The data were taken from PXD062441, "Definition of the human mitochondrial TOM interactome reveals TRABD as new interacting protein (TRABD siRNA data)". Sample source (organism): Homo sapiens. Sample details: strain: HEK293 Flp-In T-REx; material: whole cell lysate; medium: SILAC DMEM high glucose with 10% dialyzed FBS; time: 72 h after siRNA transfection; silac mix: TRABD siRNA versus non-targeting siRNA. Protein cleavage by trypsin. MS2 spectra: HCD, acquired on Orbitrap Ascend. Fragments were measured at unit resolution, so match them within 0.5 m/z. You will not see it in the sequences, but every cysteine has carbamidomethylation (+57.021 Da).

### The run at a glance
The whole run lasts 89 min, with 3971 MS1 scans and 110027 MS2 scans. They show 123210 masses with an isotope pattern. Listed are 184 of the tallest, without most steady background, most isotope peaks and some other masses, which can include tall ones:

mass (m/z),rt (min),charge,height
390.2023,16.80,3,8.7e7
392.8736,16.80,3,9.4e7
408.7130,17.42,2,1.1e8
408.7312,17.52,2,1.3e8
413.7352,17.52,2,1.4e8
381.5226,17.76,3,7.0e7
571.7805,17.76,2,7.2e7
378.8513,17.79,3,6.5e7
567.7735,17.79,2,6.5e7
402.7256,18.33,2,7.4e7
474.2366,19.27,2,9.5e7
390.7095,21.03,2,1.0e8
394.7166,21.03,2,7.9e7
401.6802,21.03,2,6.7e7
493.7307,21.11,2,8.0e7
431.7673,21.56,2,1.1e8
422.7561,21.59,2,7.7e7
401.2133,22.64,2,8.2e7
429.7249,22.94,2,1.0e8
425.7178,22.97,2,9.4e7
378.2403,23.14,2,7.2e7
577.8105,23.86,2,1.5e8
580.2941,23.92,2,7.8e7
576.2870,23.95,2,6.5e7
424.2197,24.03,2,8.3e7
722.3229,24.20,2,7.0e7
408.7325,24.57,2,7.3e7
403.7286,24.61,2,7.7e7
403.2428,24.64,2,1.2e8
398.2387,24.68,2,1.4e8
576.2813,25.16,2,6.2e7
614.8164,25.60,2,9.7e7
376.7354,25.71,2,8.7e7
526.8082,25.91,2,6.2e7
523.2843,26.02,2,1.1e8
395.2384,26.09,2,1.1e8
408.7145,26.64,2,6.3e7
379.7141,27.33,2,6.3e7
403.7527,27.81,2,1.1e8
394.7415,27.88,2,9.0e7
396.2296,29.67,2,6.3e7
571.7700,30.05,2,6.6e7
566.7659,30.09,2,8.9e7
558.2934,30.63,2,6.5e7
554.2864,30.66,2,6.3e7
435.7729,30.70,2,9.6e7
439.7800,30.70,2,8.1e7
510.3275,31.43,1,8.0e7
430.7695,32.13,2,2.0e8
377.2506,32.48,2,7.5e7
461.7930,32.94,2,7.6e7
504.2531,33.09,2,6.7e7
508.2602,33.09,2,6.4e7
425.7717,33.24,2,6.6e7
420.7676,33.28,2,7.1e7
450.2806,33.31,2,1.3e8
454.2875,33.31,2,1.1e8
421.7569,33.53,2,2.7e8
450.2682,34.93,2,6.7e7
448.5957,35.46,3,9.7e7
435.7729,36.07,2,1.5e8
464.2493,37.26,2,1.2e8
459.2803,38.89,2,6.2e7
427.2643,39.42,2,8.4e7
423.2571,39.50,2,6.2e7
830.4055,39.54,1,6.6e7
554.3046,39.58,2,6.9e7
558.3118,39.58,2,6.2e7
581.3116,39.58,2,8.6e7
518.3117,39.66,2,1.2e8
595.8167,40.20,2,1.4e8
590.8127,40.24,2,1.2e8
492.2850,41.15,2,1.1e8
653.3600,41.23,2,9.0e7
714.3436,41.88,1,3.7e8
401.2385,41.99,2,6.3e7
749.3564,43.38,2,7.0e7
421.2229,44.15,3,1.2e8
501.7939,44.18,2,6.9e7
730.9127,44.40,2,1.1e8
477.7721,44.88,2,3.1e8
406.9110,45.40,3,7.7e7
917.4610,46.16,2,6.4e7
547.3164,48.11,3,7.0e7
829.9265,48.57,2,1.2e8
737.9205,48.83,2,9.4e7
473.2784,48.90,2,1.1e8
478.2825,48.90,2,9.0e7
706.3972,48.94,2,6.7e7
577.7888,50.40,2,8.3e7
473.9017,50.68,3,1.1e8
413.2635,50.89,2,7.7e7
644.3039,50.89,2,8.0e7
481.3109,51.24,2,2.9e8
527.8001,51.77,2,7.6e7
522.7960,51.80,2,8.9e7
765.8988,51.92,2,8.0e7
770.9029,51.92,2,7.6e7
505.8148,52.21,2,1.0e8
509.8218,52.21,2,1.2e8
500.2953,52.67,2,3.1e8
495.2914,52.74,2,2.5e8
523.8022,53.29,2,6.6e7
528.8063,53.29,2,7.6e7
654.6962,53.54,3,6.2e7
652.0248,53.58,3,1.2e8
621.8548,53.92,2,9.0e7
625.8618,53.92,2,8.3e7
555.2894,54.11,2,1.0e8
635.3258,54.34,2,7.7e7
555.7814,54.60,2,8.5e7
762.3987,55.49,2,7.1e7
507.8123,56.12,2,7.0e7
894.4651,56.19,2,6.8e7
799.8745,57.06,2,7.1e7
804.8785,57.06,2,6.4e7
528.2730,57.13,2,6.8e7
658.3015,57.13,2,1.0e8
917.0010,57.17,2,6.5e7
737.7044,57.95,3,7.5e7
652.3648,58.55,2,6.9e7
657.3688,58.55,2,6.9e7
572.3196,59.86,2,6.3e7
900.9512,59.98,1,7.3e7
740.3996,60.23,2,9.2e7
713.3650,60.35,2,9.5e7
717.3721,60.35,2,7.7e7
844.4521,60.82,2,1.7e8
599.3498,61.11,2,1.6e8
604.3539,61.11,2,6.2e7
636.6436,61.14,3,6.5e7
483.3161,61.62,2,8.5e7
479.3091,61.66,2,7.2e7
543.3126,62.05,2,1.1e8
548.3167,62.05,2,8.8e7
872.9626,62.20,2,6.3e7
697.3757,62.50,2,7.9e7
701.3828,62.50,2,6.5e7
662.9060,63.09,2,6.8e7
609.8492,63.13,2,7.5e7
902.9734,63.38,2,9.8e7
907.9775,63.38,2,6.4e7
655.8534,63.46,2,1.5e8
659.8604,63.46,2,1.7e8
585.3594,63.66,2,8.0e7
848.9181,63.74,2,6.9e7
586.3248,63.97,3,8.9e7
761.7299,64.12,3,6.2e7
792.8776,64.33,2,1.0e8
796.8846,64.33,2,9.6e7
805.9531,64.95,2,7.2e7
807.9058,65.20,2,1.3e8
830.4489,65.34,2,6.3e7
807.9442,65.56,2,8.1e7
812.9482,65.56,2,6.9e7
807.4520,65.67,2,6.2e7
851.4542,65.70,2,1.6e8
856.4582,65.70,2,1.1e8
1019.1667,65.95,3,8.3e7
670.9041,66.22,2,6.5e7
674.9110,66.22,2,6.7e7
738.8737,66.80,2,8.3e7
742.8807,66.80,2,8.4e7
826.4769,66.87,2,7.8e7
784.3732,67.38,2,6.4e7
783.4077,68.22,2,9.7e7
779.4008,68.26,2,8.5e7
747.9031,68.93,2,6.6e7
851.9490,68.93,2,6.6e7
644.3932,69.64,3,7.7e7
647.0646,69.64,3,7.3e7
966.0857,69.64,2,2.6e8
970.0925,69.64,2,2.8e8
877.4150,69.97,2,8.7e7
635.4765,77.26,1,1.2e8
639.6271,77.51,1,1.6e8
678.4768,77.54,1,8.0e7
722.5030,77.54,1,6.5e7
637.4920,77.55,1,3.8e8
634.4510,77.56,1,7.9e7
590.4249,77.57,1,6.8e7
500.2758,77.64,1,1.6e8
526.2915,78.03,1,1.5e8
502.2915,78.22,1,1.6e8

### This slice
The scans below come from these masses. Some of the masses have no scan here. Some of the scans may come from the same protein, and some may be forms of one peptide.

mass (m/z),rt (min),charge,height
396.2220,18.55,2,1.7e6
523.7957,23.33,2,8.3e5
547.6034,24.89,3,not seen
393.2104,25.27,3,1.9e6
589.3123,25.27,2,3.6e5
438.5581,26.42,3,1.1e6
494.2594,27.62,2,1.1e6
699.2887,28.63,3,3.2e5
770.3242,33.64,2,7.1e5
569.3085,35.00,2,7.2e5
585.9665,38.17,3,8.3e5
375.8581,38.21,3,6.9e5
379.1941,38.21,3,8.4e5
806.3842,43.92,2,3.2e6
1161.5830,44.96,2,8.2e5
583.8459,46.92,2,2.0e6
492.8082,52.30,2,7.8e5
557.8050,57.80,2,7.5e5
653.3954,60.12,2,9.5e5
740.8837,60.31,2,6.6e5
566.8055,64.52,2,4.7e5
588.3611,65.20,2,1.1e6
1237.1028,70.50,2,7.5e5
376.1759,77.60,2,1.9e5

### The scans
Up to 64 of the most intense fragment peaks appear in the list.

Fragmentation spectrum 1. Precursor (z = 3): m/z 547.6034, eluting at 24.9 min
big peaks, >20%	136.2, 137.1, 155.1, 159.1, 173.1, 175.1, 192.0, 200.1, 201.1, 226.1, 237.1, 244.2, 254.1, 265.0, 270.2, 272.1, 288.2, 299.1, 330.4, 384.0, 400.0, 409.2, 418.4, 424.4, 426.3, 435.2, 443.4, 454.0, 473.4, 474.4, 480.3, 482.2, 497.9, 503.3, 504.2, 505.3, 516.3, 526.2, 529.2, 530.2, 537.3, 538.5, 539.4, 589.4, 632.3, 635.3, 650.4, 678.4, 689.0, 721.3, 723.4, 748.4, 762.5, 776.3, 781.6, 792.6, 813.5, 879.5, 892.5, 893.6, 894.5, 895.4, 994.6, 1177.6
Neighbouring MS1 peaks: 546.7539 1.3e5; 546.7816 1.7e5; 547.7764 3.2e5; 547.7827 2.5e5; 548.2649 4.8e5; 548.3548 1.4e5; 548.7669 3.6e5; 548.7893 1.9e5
Explained peaks:
y1+	155.1
y2+	254.1
y7+	892.5
y8++	482.2
y10+	1177.6
y10++	589.4
y12++	689.0
b2+	265.0
b6+	678.4
b9++	504.2
y1-H2O+	137.1
y8-H2O++	473.4
a2+	237.1
Imm-Y	136.2
Shortlist:
- YTAQVDAEEK[Label:13C(6)15N(2)]EDVK[Label:13C(6)15N(2)], probability 99%

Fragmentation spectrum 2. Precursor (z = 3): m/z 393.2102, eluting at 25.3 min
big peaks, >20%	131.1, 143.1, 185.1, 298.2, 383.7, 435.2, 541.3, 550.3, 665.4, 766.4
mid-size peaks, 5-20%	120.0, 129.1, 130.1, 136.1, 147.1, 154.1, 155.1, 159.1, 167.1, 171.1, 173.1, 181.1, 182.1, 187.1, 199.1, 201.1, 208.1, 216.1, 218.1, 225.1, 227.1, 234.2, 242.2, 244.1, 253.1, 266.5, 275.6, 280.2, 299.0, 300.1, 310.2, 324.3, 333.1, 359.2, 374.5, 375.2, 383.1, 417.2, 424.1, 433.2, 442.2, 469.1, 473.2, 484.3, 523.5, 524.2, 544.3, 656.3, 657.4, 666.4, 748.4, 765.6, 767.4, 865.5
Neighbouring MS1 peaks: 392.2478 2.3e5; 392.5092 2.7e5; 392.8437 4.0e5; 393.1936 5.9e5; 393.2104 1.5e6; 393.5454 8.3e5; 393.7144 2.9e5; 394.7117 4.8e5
Explained peaks:
y1+	185.1
y2+	298.2
y3+	435.2
y3++	218.1
y4+	550.3
y4++	275.6
y5+	665.4
y5++	333.1
y6+	766.4
y6++	383.7
y7+	865.5
y7++	433.2
b2+	242.2
y1-H2O+	167.1
y2-H2O+	280.2
y3-H2O+	417.2
y5-H2O++	324.3
y6-H2O+	748.4
b2-NH3+	225.1
y5+ isotope	666.4
y6+ isotope	767.4
Shortlist:
- LQAVTDDHIR[Label:13C(6)15N(4)], probability 99%

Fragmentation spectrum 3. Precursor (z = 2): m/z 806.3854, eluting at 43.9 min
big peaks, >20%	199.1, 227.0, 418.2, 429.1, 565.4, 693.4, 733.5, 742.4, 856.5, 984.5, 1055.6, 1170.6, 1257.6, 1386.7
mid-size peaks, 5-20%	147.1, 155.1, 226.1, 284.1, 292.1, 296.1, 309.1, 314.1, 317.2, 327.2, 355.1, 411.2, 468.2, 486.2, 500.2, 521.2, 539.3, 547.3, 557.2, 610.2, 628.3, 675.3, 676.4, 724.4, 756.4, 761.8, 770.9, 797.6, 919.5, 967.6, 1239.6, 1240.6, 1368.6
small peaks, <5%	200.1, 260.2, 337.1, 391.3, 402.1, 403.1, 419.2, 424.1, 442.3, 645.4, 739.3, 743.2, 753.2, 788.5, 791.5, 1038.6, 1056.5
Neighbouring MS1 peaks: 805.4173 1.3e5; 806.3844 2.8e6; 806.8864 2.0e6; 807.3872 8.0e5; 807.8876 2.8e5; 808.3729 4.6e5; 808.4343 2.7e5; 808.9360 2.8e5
Explained peaks:
y1+	147.1
y2+	260.2
y3+	317.2
y4+	418.2
y5+	565.4
y6+	693.4
y7+	856.5
y7++	429.1
y8+	984.5
y9+	1055.6
y10+	1170.6
y11+	1257.6
y12+	1386.7
y13++	742.4
y14++	770.9
b3+	226.1
b4+	355.1
b5+	442.3
b6+	557.2
b7+	628.3
b8+	756.4
b9+	919.5
y5-H2O+	547.3
y6-H2O+	675.3
y6-NH3+	676.4
y8-NH3+	967.6
y9-NH3+	1038.6
y11-H2O+	1239.6
y12-H2O+	1368.6
y13-H2O++	733.5
b4-H2O+	337.1
b5-H2O+	424.1
b6-H2O+	539.3
b7-H2O+	610.2
b8-NH3+	739.3
a4+	327.2
prec-H2O++	797.6
y4+ isotope	419.2
y9+ isotope	1056.5
Shortlist:
- AGPESDAQYQFTGIK, probability 99%

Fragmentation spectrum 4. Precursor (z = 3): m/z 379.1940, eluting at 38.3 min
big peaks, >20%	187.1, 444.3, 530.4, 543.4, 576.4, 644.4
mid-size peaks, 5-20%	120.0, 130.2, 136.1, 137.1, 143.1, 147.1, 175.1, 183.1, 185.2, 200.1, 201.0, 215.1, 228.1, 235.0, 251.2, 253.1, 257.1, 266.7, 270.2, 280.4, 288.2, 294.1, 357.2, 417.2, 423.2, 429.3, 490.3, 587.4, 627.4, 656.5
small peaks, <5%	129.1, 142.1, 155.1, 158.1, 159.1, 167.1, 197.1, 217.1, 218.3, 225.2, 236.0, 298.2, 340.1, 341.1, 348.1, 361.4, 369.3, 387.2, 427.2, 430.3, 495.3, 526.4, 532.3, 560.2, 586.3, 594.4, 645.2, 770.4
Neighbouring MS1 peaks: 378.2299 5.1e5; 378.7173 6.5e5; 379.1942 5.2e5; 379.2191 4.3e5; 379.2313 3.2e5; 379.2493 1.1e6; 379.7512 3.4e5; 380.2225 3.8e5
Explained peaks:
y1+	185.2
y2+	298.2
y3+	429.3
y3++	215.1
y4+	576.4
y5++	357.2
y6+	770.4
b2+	253.1
b4+	423.2
b5+	560.2
y1-H2O+	167.1
Imm-F	120.0
y3+ isotope	430.3
Shortlist:
- HDLGHFMLR[Label:13C(6)15N(4)], probability 99%

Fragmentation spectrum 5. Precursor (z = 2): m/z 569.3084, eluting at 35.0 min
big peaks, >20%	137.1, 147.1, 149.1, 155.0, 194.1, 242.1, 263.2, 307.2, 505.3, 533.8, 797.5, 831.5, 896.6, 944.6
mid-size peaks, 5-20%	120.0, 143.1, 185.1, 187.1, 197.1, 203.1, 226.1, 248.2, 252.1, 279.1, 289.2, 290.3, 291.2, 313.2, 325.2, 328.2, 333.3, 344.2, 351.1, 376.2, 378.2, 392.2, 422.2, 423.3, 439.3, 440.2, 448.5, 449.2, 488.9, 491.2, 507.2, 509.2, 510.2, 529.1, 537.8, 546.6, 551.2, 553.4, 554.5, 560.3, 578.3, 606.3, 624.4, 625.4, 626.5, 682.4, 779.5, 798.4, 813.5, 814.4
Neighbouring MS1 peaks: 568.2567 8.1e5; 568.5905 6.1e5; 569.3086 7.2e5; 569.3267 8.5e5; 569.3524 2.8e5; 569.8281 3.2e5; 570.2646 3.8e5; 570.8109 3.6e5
Explained peaks:
y1+	155.0
y5+	682.4
y6+	797.5
y7+	896.6
y8++	505.3
y9++	533.8
b3+	242.1
y1-H2O+	137.1
a4+	313.2
prec-H2O++	560.3
Imm-F	120.0
y6+ isotope	798.4
Shortlist:
- AGLVDDFEK[Label:13C(6)15N(2)]K[Label:13C(6)15N(2)], probability 99%

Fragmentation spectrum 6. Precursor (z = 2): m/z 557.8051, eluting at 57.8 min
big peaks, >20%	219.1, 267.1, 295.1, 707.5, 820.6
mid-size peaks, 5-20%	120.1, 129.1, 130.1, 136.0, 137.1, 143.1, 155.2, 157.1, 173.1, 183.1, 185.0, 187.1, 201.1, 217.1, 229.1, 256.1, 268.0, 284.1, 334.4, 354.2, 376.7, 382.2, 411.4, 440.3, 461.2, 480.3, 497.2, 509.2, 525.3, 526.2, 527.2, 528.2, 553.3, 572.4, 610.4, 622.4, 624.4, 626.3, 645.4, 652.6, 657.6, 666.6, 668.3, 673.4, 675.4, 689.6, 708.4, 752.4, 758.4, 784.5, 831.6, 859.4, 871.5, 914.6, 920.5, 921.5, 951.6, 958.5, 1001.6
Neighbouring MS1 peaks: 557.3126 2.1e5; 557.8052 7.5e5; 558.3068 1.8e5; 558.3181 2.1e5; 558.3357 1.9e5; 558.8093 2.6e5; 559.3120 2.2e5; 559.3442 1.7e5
Explained peaks:
y1+	155.2
y3+	382.2
y4+	497.2
y5+	610.4
y6+	707.5
y6++	354.2
y7+	820.6
y8+	951.6
b2+	295.1
y4-NH3+	480.3
y6-H2O+	689.6
a2+	267.1
y6+ isotope	708.4
Shortlist:
- YMLPLDNLK[Label:13C(6)15N(2)], probability 99%

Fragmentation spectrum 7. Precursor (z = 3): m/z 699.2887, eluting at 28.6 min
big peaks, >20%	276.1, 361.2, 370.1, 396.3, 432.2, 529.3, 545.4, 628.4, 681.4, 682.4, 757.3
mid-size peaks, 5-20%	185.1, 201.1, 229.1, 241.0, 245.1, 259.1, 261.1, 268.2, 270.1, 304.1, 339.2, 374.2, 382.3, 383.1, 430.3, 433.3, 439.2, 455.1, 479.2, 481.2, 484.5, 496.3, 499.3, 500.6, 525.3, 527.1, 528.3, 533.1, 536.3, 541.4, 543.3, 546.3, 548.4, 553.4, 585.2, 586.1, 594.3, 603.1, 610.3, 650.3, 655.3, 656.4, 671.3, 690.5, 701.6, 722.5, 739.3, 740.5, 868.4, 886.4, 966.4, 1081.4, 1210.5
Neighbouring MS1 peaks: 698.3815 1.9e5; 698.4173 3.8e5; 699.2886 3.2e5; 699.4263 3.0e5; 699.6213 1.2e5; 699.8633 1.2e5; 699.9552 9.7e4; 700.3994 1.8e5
Explained peaks:
y1+	185.1
y3+	370.1
y4+	499.3
y5+	628.4
y6+	757.3
y7+	886.4
b2+	229.1
b4+	479.2
b5+	594.3
b6+	722.5
b8+	966.4
b9+	1081.4
b9++	541.4
b10+	1210.5
y4-H2O+	481.2
y5-H2O+	610.3
y7-H2O+	868.4
a2+	201.1
Shortlist:
- DLIHDQDEDEEEEEGQR[Label:13C(6)15N(4)], probability 99%

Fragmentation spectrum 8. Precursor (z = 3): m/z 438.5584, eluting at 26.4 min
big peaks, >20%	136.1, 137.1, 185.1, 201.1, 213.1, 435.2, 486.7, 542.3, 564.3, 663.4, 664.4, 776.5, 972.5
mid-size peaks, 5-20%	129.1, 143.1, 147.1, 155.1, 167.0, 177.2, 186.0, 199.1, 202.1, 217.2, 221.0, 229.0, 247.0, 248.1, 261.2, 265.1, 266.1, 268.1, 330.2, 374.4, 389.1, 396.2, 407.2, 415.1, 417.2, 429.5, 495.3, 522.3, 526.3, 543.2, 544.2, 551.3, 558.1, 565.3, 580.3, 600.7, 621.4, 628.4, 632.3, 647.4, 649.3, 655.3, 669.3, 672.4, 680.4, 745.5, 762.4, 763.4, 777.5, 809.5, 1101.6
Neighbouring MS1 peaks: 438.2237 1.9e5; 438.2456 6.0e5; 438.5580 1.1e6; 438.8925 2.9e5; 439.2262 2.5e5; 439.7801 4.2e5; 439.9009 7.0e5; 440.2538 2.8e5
Explained peaks:
y1+	155.1
y3+	415.1
y4+	544.2
y5+	680.4
y6+	809.5
y7+	972.5
y7++	486.7
y8+	1101.6
y8++	551.3
y9++	600.7
b2+	213.1
b9++	580.3
y1-H2O+	137.1
y4-H2O+	526.3
y6-H2O++	396.2
y8-H2O++	542.3
a2+	185.1
Imm-Y	136.1
Shortlist:
- IVEYEK[Label:13C(6)15N(2)]EMEK[Label:13C(6)15N(2)], probability 99%

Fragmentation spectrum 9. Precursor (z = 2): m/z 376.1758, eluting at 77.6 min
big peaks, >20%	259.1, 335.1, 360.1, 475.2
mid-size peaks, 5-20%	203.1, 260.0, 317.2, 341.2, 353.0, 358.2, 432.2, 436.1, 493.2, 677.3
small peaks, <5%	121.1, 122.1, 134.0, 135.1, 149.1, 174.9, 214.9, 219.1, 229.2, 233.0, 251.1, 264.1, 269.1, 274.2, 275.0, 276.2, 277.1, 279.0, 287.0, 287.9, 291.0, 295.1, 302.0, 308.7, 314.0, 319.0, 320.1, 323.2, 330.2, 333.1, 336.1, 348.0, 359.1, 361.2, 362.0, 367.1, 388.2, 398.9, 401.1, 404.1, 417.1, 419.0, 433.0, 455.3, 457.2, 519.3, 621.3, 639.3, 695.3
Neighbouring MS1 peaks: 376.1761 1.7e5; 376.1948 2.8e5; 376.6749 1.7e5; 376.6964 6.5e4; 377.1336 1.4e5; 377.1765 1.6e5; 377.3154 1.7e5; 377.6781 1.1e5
Explained peaks: no assignments
Shortlist: unidentified

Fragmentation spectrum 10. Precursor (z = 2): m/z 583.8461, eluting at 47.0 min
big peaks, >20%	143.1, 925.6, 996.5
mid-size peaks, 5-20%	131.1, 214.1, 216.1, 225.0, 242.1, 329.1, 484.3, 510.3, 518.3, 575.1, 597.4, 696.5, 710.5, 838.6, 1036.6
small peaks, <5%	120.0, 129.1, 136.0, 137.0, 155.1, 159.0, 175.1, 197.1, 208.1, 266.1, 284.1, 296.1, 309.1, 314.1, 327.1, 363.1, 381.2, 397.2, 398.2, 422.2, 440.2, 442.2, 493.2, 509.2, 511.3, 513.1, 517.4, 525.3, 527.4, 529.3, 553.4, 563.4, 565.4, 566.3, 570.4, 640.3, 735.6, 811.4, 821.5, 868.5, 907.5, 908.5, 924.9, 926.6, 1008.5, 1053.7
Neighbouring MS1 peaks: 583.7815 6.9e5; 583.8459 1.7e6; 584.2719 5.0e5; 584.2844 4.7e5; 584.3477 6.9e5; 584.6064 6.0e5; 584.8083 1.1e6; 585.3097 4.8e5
Explained peaks:
y1+	155.1
y2+	284.1
y3+	397.2
y4+	484.3
y5+	597.4
y6+	710.5
y7+	838.6
y8+	925.6
y9+	1053.7
y9++	527.4
b2+	242.1
b3+	329.1
b5+	570.4
y1-H2O+	137.0
y2-H2O+	266.1
y7-NH3+	821.5
y8-H2O+	907.5
y9-NH3+	1036.6
y9-H2O++	518.3
b2-NH3+	225.0
b4-NH3+	440.2
a2+	214.1
prec-H2O++	575.1
y8+ isotope	926.6
Shortlist:
- LQSQLLSLEK[Label:13C(6)15N(2)], probability 60%
- LQSQLLSIEK[Label:13C(6)15N(2)], probability 40%

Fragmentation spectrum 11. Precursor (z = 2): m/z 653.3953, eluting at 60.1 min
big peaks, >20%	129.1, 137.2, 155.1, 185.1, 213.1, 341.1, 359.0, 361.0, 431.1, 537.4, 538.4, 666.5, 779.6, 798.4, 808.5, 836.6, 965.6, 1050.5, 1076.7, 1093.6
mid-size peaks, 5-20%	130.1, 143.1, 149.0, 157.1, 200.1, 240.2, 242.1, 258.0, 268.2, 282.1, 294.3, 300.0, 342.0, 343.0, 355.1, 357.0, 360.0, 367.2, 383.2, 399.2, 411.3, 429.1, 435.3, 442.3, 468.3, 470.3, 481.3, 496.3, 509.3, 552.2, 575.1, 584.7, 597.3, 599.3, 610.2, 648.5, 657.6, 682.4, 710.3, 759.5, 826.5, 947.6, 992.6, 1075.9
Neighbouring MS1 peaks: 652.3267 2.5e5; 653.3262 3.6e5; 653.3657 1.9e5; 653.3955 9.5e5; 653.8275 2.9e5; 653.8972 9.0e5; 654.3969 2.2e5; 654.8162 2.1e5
Explained peaks:
y1+	155.1
y2+	268.2
y3+	367.2
y5+	537.4
y6+	666.5
y7+	779.6
y8+	836.6
y9+	965.6
y10+	1093.6
b2+	213.1
b3+	341.1
b4+	470.3
b8+	826.5
y9-H2O+	947.6
y10-H2O++	538.4
b5-H2O+	509.3
b8-H2O+	808.5
a2+	185.1
a4+	442.3
Shortlist:
- VIQEGLEGLVLK[Label:13C(6)15N(2)], probability 99%

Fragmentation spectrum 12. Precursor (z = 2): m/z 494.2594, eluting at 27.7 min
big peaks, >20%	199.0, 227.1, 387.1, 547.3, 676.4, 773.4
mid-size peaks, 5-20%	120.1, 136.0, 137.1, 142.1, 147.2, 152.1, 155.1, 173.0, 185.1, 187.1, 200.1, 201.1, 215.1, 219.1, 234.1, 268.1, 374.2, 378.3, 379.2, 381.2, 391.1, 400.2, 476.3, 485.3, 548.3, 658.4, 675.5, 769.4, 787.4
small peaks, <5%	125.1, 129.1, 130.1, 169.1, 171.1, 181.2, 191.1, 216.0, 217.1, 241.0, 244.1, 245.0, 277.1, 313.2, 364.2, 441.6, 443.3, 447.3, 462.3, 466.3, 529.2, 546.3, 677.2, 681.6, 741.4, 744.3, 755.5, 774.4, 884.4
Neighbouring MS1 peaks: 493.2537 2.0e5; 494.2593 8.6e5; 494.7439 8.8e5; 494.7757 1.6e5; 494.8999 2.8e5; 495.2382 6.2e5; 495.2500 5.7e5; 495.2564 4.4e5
Explained peaks:
y1+	185.1
y2+	313.2
y3+	400.2
y4+	547.3
y5+	676.4
y6+	773.4
y6++	387.1
b2+	215.1
y4-H2O+	529.2
y6-H2O+	755.5
a2+	187.1
prec-H2O++	485.3
Imm-F	120.1
y4+ isotope	548.3
y6+ isotope	774.4
Shortlist:
- LTPEFSQR[Label:13C(6)15N(4)], probability 99%

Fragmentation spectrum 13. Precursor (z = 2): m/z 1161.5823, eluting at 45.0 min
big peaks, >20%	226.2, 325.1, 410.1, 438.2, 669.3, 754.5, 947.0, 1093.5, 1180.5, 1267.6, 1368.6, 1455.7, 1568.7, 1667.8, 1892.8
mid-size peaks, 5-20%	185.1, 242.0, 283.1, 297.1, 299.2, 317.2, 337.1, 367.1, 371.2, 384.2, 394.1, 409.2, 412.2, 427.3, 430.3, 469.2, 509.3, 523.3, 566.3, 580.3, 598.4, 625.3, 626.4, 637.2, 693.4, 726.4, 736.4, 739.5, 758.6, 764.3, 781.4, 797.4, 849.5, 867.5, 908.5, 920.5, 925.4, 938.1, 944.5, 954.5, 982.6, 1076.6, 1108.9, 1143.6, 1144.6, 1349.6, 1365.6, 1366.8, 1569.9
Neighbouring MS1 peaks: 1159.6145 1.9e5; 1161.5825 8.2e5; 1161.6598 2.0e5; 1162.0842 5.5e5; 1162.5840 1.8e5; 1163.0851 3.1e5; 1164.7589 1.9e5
Explained peaks:
y2+	226.2
y4+	469.2
y5+	598.4
y6+	669.3
y7+	797.4
y8+	925.4
y10+	1093.5
y11+	1180.5
y12+	1267.6
y13+	1368.6
y14+	1455.7
y15+	1568.7
y16+	1667.8
y18+	1892.8
y18++	947.0
y19++	982.6
y21++	1076.6
b5+	430.3
b8+	754.5
b9+	867.5
b10+	954.5
y3-H2O+	337.1
y5-H2O+	580.3
y8-NH3+	908.5
y12-H2O++	625.3
y18-H2O++	938.1
b5-H2O+	412.2
b6-H2O+	509.3
b7-H2O+	637.2
b8-H2O+	736.4
b9-H2O+	849.5
a8+	726.4
y15+ isotope	1569.9
Shortlist:
- LGSTAPQVLSTSSPAQQAENEAK[Label:13C(6)15N(2)], probability 99%

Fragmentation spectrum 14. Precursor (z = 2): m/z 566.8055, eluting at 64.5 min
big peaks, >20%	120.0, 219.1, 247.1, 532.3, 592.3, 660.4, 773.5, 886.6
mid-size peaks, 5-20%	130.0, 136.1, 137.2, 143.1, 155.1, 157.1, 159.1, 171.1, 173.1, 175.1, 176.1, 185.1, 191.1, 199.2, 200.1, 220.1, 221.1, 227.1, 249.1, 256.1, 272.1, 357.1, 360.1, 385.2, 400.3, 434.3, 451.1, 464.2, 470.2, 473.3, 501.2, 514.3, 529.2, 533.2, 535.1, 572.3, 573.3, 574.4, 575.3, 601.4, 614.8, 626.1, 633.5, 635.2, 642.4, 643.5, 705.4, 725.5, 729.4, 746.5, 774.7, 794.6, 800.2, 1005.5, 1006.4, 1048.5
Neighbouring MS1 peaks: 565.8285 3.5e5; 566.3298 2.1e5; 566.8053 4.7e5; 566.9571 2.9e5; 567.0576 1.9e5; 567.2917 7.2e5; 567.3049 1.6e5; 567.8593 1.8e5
Explained peaks:
y1+	185.1
y2+	272.1
y3+	385.2
y4+	532.3
y5+	660.4
y6+	773.5
y7+	886.6
b2+	247.1
b3+	360.1
b4+	473.3
b5+	601.4
y4-H2O+	514.3
y5-H2O+	642.4
a2+	219.1
Imm-F	120.0
y4+ isotope	533.2
y6+ isotope	774.7
Shortlist:
- DMILQFISR[Label:13C(6)15N(4)], probability 99%

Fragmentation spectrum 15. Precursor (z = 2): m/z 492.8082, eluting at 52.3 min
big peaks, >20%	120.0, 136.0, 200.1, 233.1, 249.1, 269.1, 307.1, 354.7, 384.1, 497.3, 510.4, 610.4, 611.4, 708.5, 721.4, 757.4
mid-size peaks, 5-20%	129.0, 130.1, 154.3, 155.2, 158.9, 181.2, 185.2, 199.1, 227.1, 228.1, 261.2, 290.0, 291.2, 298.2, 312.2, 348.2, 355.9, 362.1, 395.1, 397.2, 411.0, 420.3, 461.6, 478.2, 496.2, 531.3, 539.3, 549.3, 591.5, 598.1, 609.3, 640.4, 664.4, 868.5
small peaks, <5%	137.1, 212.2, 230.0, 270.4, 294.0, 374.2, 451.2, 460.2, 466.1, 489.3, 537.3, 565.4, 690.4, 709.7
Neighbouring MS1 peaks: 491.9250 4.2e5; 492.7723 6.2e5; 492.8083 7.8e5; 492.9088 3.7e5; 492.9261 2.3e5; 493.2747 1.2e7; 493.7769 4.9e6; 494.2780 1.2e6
Explained peaks:
y1+	185.2
y2+	298.2
y3+	397.2
y4+	510.4
y5+	611.4
y6+	708.5
y6++	354.7
b3+	374.2
a2+	249.1
Imm-Y	136.0
y6+ isotope	709.7
Shortlist:
- LYPTLVIR[Label:13C(6)15N(4)], probability 99%

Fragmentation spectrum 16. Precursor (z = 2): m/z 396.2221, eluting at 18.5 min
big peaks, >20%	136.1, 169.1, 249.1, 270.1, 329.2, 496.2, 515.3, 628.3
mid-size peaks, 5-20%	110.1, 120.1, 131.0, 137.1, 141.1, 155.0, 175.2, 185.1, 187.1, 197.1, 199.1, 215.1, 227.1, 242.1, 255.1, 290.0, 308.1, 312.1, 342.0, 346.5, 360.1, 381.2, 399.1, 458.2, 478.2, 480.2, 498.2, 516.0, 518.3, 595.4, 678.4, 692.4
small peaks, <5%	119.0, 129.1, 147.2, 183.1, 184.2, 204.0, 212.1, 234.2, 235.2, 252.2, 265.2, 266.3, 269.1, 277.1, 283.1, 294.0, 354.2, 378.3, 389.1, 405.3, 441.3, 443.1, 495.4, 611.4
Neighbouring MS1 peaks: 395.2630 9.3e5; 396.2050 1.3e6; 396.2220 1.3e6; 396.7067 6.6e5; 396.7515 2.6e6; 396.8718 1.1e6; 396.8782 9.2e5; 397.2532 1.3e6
Explained peaks:
y1+	155.0
y2+	270.1
y3+	399.1
y4+	496.2
y4++	249.1
y5+	595.4
y6+	692.4
b2+	197.1
y2-H2O+	252.2
y3-H2O+	381.2
y4-H2O+	478.2
a2+	169.1
Shortlist:
- VPVPEDK[Label:13C(6)15N(2)], probability 99%

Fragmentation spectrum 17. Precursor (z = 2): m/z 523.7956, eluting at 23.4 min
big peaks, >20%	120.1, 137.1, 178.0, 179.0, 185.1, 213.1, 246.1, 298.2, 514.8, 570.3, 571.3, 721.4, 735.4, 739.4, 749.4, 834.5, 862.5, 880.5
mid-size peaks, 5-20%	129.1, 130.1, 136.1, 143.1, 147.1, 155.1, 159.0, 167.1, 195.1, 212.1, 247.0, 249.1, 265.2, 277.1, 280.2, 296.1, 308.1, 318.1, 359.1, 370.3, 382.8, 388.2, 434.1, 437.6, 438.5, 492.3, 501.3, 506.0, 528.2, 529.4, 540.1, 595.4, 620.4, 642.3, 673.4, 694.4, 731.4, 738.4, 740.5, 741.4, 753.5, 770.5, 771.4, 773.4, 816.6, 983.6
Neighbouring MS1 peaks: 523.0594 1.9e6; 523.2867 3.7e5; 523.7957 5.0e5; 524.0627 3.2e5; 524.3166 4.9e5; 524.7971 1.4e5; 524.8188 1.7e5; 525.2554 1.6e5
Explained peaks:
y1+	185.1
y2+	298.2
y5+	595.4
y6+	694.4
y8+	880.5
b6+	620.4
b7+	749.4
b8+	862.5
y1-H2O+	167.1
y2-H2O+	280.2
b7-H2O+	731.4
a7+	721.4
prec-H2O++	514.8
Shortlist:
- R[Label:13C(6)15N(4)]GEVPAELR[Label:13C(6)15N(4)], probability 99%

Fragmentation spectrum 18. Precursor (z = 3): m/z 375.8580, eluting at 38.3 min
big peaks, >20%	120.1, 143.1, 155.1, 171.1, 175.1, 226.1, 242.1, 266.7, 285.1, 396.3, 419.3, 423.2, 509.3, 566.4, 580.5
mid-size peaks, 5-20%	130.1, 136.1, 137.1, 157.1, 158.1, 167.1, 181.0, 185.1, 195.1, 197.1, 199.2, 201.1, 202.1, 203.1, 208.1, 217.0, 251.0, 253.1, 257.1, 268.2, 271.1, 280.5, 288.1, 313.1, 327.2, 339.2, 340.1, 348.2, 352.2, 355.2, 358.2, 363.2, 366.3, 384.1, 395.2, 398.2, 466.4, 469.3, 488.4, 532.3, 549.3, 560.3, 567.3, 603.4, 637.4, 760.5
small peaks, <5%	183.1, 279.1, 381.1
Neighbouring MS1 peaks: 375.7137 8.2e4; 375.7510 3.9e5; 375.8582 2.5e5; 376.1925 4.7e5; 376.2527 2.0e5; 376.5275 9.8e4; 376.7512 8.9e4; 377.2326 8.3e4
Against scan 4, the neutral mass is about 10.01 Da lighter. Shared peaks include that scan's b2+, b4+ and b5+. Shifted by that mass, divided by the ion's charge: scan 4's y1+ to 175.1, y2+ to 288.1, y3+ to 419.3, y4+ to 566.4, y5++ to 352.2.
Explained peaks:
y1+	175.1
y2+	288.1
y3+	419.3
y4+	566.4
y5++	352.2
y6+	760.5
b2+	253.1
b3+	366.3
b4+	423.2
b5+	560.3
y1-H2O+	157.1
y2-NH3+	271.1
y4-NH3+	549.3
b3-H2O+	348.2
b4-H2O++	203.1
Imm-F	120.1
y4+ isotope	567.3
Shortlist:
- HDLGHFMLR, probability 99%

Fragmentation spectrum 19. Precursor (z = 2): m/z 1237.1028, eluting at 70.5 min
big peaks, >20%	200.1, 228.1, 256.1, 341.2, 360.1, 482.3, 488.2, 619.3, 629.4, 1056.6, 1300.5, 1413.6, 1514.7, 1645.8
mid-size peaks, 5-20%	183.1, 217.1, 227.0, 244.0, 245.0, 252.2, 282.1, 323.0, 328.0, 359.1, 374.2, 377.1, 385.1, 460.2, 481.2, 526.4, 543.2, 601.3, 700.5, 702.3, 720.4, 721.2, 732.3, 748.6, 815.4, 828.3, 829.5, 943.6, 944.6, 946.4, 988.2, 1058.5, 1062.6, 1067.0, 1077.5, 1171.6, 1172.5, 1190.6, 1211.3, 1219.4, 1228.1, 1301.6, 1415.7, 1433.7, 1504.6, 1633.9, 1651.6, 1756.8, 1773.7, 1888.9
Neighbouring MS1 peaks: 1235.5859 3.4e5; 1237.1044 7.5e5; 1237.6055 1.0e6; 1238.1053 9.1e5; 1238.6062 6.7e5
Explained peaks:
y2+	256.1
y3+	385.1
y4+	482.3
y5+	629.4
y7+	829.5
y8+	943.6
y9+	1056.6
y10+	1171.6
y11+	1300.5
y12+	1413.6
y13+	1514.7
y14+	1645.8
y16+	1888.9
y18++	1067.0
b2+	228.1
b3+	341.2
b7+	828.3
a2+	200.1
y6+ or b6+	700.5
y15-NH3+ or b15-NH3+	1756.8
y15+ or b15+	1773.7
prec-H2O++	1228.1
y8+ isotope	944.6
y10+ isotope	1172.5
y11+ isotope	1301.6
Shortlist:
- NLIPFDQMTIEDLNEAFPETK[Label:13C(6)15N(2)], probability 99%

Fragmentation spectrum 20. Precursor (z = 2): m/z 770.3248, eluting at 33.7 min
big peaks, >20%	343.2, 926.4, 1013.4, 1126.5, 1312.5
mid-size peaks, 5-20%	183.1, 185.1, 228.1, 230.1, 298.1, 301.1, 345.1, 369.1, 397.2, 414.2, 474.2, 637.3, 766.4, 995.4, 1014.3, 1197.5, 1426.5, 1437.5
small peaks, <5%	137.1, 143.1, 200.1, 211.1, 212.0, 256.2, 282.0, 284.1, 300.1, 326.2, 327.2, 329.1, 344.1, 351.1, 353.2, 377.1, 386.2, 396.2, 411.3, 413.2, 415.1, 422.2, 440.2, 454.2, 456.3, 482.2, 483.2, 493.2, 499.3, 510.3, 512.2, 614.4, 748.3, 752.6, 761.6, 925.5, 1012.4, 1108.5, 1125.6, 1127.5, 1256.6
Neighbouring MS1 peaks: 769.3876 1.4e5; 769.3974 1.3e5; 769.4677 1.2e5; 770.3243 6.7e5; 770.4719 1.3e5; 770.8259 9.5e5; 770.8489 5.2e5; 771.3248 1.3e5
Explained peaks:
y1+	185.1
y2+	345.1
y3+	474.2
y4+	637.3
y5+	766.4
y6+	926.4
y7+	1013.4
y8+	1126.5
y9+	1197.5
y10+	1312.5
y11+	1426.5
b2+	228.1
b3+	343.2
b4+	414.2
b6+	614.4
y3-H2O+	456.3
y5-H2O+	748.3
y7-H2O+	995.4
y8-H2O+	1108.5
b2-NH3+	211.1
b3-NH3+	326.2
b4-H2O+	396.2
b4-NH3+	397.2
b5-NH3+	510.3
a2+	200.1
a4+	386.2
a5+	499.3
b4+ isotope	415.1
y7+ isotope	1014.3
y8+ isotope	1127.5
Shortlist:
- INDALSCEYECR[Label:13C(6)15N(4)], probability 99%

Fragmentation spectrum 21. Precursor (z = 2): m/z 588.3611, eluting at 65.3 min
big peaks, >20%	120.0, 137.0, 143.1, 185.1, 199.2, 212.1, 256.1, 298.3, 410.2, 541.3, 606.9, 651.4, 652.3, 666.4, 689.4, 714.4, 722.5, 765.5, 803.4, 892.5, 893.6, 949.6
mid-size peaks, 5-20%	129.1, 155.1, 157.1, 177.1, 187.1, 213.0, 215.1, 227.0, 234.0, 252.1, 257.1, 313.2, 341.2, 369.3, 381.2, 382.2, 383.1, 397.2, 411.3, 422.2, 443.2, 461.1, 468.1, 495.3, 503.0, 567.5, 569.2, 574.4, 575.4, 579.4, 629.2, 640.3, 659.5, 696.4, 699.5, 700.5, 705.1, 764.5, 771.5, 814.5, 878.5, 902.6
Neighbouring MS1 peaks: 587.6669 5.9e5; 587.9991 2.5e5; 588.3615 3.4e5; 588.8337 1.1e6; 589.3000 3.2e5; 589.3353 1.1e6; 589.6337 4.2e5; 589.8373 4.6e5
Explained peaks:
y1+	185.1
y5+	666.4
y6+	765.5
y7+	878.5
y8+	949.6
b3+	298.3
a2+	199.2
prec-H2O++	579.4
Shortlist:
- ILALVPPWTR[Label:13C(6)15N(4)], probability 99%

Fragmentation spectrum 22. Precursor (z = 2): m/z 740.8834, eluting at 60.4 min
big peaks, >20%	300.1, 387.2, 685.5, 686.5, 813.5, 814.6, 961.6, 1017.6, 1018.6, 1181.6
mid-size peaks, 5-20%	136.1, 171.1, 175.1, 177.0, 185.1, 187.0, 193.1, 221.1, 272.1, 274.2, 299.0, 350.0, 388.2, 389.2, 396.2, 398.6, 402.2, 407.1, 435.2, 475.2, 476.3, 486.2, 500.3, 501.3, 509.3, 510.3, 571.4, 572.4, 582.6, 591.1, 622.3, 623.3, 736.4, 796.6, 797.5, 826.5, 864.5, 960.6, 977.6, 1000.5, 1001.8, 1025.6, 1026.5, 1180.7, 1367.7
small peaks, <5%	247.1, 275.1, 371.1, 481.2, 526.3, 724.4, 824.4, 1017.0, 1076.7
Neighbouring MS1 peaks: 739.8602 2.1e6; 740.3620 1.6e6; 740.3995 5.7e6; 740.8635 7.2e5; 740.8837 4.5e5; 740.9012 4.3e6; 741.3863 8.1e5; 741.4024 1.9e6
Explained peaks:
y2+	299.0
y3+	396.2
y4+	510.3
y5+	623.3
y6+	736.4
y7+	864.5
y8+	977.6
y9+	1076.7
y10++	582.6
y8-NH3+	960.6
b3-H2O+	300.1
b4-H2O+	387.2
b5-H2O+	486.2
a2+	175.1
a5+	476.3
Shortlist:
- SDDSVIQLLNPNR[Label:13C(6)15N(4)], probability 99%

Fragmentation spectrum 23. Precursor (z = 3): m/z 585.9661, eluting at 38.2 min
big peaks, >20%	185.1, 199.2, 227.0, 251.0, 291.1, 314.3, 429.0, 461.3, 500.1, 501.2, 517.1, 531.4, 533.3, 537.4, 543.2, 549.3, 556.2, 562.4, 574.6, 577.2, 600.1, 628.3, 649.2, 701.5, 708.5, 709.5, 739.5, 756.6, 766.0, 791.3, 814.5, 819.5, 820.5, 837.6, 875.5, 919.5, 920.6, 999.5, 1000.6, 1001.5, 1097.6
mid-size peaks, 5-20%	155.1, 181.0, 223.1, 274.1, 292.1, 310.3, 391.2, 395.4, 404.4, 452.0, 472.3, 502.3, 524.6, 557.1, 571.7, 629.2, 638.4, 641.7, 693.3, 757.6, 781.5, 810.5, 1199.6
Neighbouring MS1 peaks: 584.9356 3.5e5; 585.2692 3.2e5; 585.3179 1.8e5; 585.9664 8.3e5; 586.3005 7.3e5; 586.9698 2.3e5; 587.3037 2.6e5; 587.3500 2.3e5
Against scan 3, the neutral mass is about 144.12 Da heavier. Recurring here: scan 3's b7+ and b9+. Moved by the same mass: that scan's y1+ to 291.1 (y2+ here), y2+ to 404.4 (y3+ here), y3+ to 461.3 (y4+ here), y4+ to 562.4 (y5+ here), y5+ to 709.5 (y6+ here).
Explained peaks:
y1+	155.1
y2+	291.1
y3+	404.4
y4+	461.3
y5+	562.4
y6+	709.5
y7+	837.6
y8+	1000.6
y10+	1199.6
y10++	600.1
y12++	701.5
y13++	766.0
y14++	814.5
y14+++	543.2
b7+	628.3
b9+	919.5
y7-H2O+	819.5
y7-NH3+	820.5
b7+ isotope	629.2
y8+ isotope	1001.5
Shortlist:
- AGPESDAQYQFTGIK[Label:13C(6)15N(2)]K[Label:13C(6)15N(2)], probability 99%

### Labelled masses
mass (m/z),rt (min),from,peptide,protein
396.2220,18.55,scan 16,VPVPEDK[Label:13C(6)15N(2)],ATP5PD
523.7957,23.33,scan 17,R[Label:13C(6)15N(4)]GEVPAELR[Label:13C(6)15N(4)],NSFL1C
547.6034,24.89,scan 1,YTAQVDAEEK[Label:13C(6)15N(2)]EDVK[Label:13C(6)15N(2)],ATP5PD
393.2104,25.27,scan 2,LQAVTDDHIR[Label:13C(6)15N(4)],BLVRB
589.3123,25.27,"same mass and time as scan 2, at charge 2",LQAVTDDHIR[Label:13C(6)15N(4)],BLVRB
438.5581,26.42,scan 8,IVEYEK[Label:13C(6)15N(2)]EMEK[Label:13C(6)15N(2)],ATP5PD
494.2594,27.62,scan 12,LTPEFSQR[Label:13C(6)15N(4)],LANCL1
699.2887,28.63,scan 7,DLIHDQDEDEEEEEGQR[Label:13C(6)15N(4)],NSFL1C
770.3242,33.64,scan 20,INDALSCEYECR[Label:13C(6)15N(4)],FAM98B
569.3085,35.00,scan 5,AGLVDDFEK[Label:13C(6)15N(2)]K[Label:13C(6)15N(2)],ATP5PD
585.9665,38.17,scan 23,AGPESDAQYQFTGIK[Label:13C(6)15N(2)]K[Label:13C(6)15N(2)],ATP5MK
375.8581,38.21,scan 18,HDLGHFMLR,BLVRB
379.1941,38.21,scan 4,HDLGHFMLR[Label:13C(6)15N(4)],BLVRB
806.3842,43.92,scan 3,AGPESDAQYQFTGIK,ATP5MK
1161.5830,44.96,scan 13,LGSTAPQVLSTSSPAQQAENEAK[Label:13C(6)15N(2)],NSFL1C
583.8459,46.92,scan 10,LQSQLLSLEK[Label:13C(6)15N(2)] (I or L uncertain),DNM2 (or a close relative)
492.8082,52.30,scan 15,LYPTLVIR[Label:13C(6)15N(4)],ELP3
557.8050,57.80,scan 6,YMLPLDNLK[Label:13C(6)15N(2)],DNM2 (or a close relative)
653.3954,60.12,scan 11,VIQEGLEGLVLK[Label:13C(6)15N(2)],LIG3
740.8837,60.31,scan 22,SDDSVIQLLNPNR[Label:13C(6)15N(4)],CADM1
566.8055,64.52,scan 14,DMILQFISR[Label:13C(6)15N(4)],DNM2
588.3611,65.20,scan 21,ILALVPPWTR[Label:13C(6)15N(4)],ELP3
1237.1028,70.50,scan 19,NLIPFDQMTIEDLNEAFPETK[Label:13C(6)15N(2)],ATP5PD
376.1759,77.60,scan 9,not assigned,-

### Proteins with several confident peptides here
- Scans 1, 5, 8, 16 and 19: 5 peptides of ATP synthase peripheral stalk subunit d, mitochondrial (ATP5PD, O75947). These scans cover residues 64-73, 79-99, 112-121 and 124-144 of its 161 residues.
- Scans 2, 4 and 18: 2 peptides of Flavin reductase (NADPH) (BLVRB, P30043). These scans cover residues 125-134 and 179-187 of its 206 residues.
- Scans 3 and 23: 2 peptides of ATP synthase F(0) complex subunit k, mitochondrial (ATP5MK, Q96IX5). These scans cover residues 2-17 of its 58 residues.
- Scans 6, 10 and 14: 3 peptides of Dynamin-2 (DNM2, P50570). These scans cover residues 158-166, 300-309 and 563-571 of its 870 residues. 2 of the peptides could also come from a close relative.
- Scans 7, 13 and 17: 3 peptides of NSFL1 cofactor p47 (NSFL1C, Q9UNZ2). These scans cover residues 77-93, 215-223 and 260-282 of its 370 residues.
- Scans 15 and 21: 2 peptides of Elongator complex protein 3 (ELP3, Q9H9T3). These scans cover residues 317-324 and 352-361 of its 547 residues.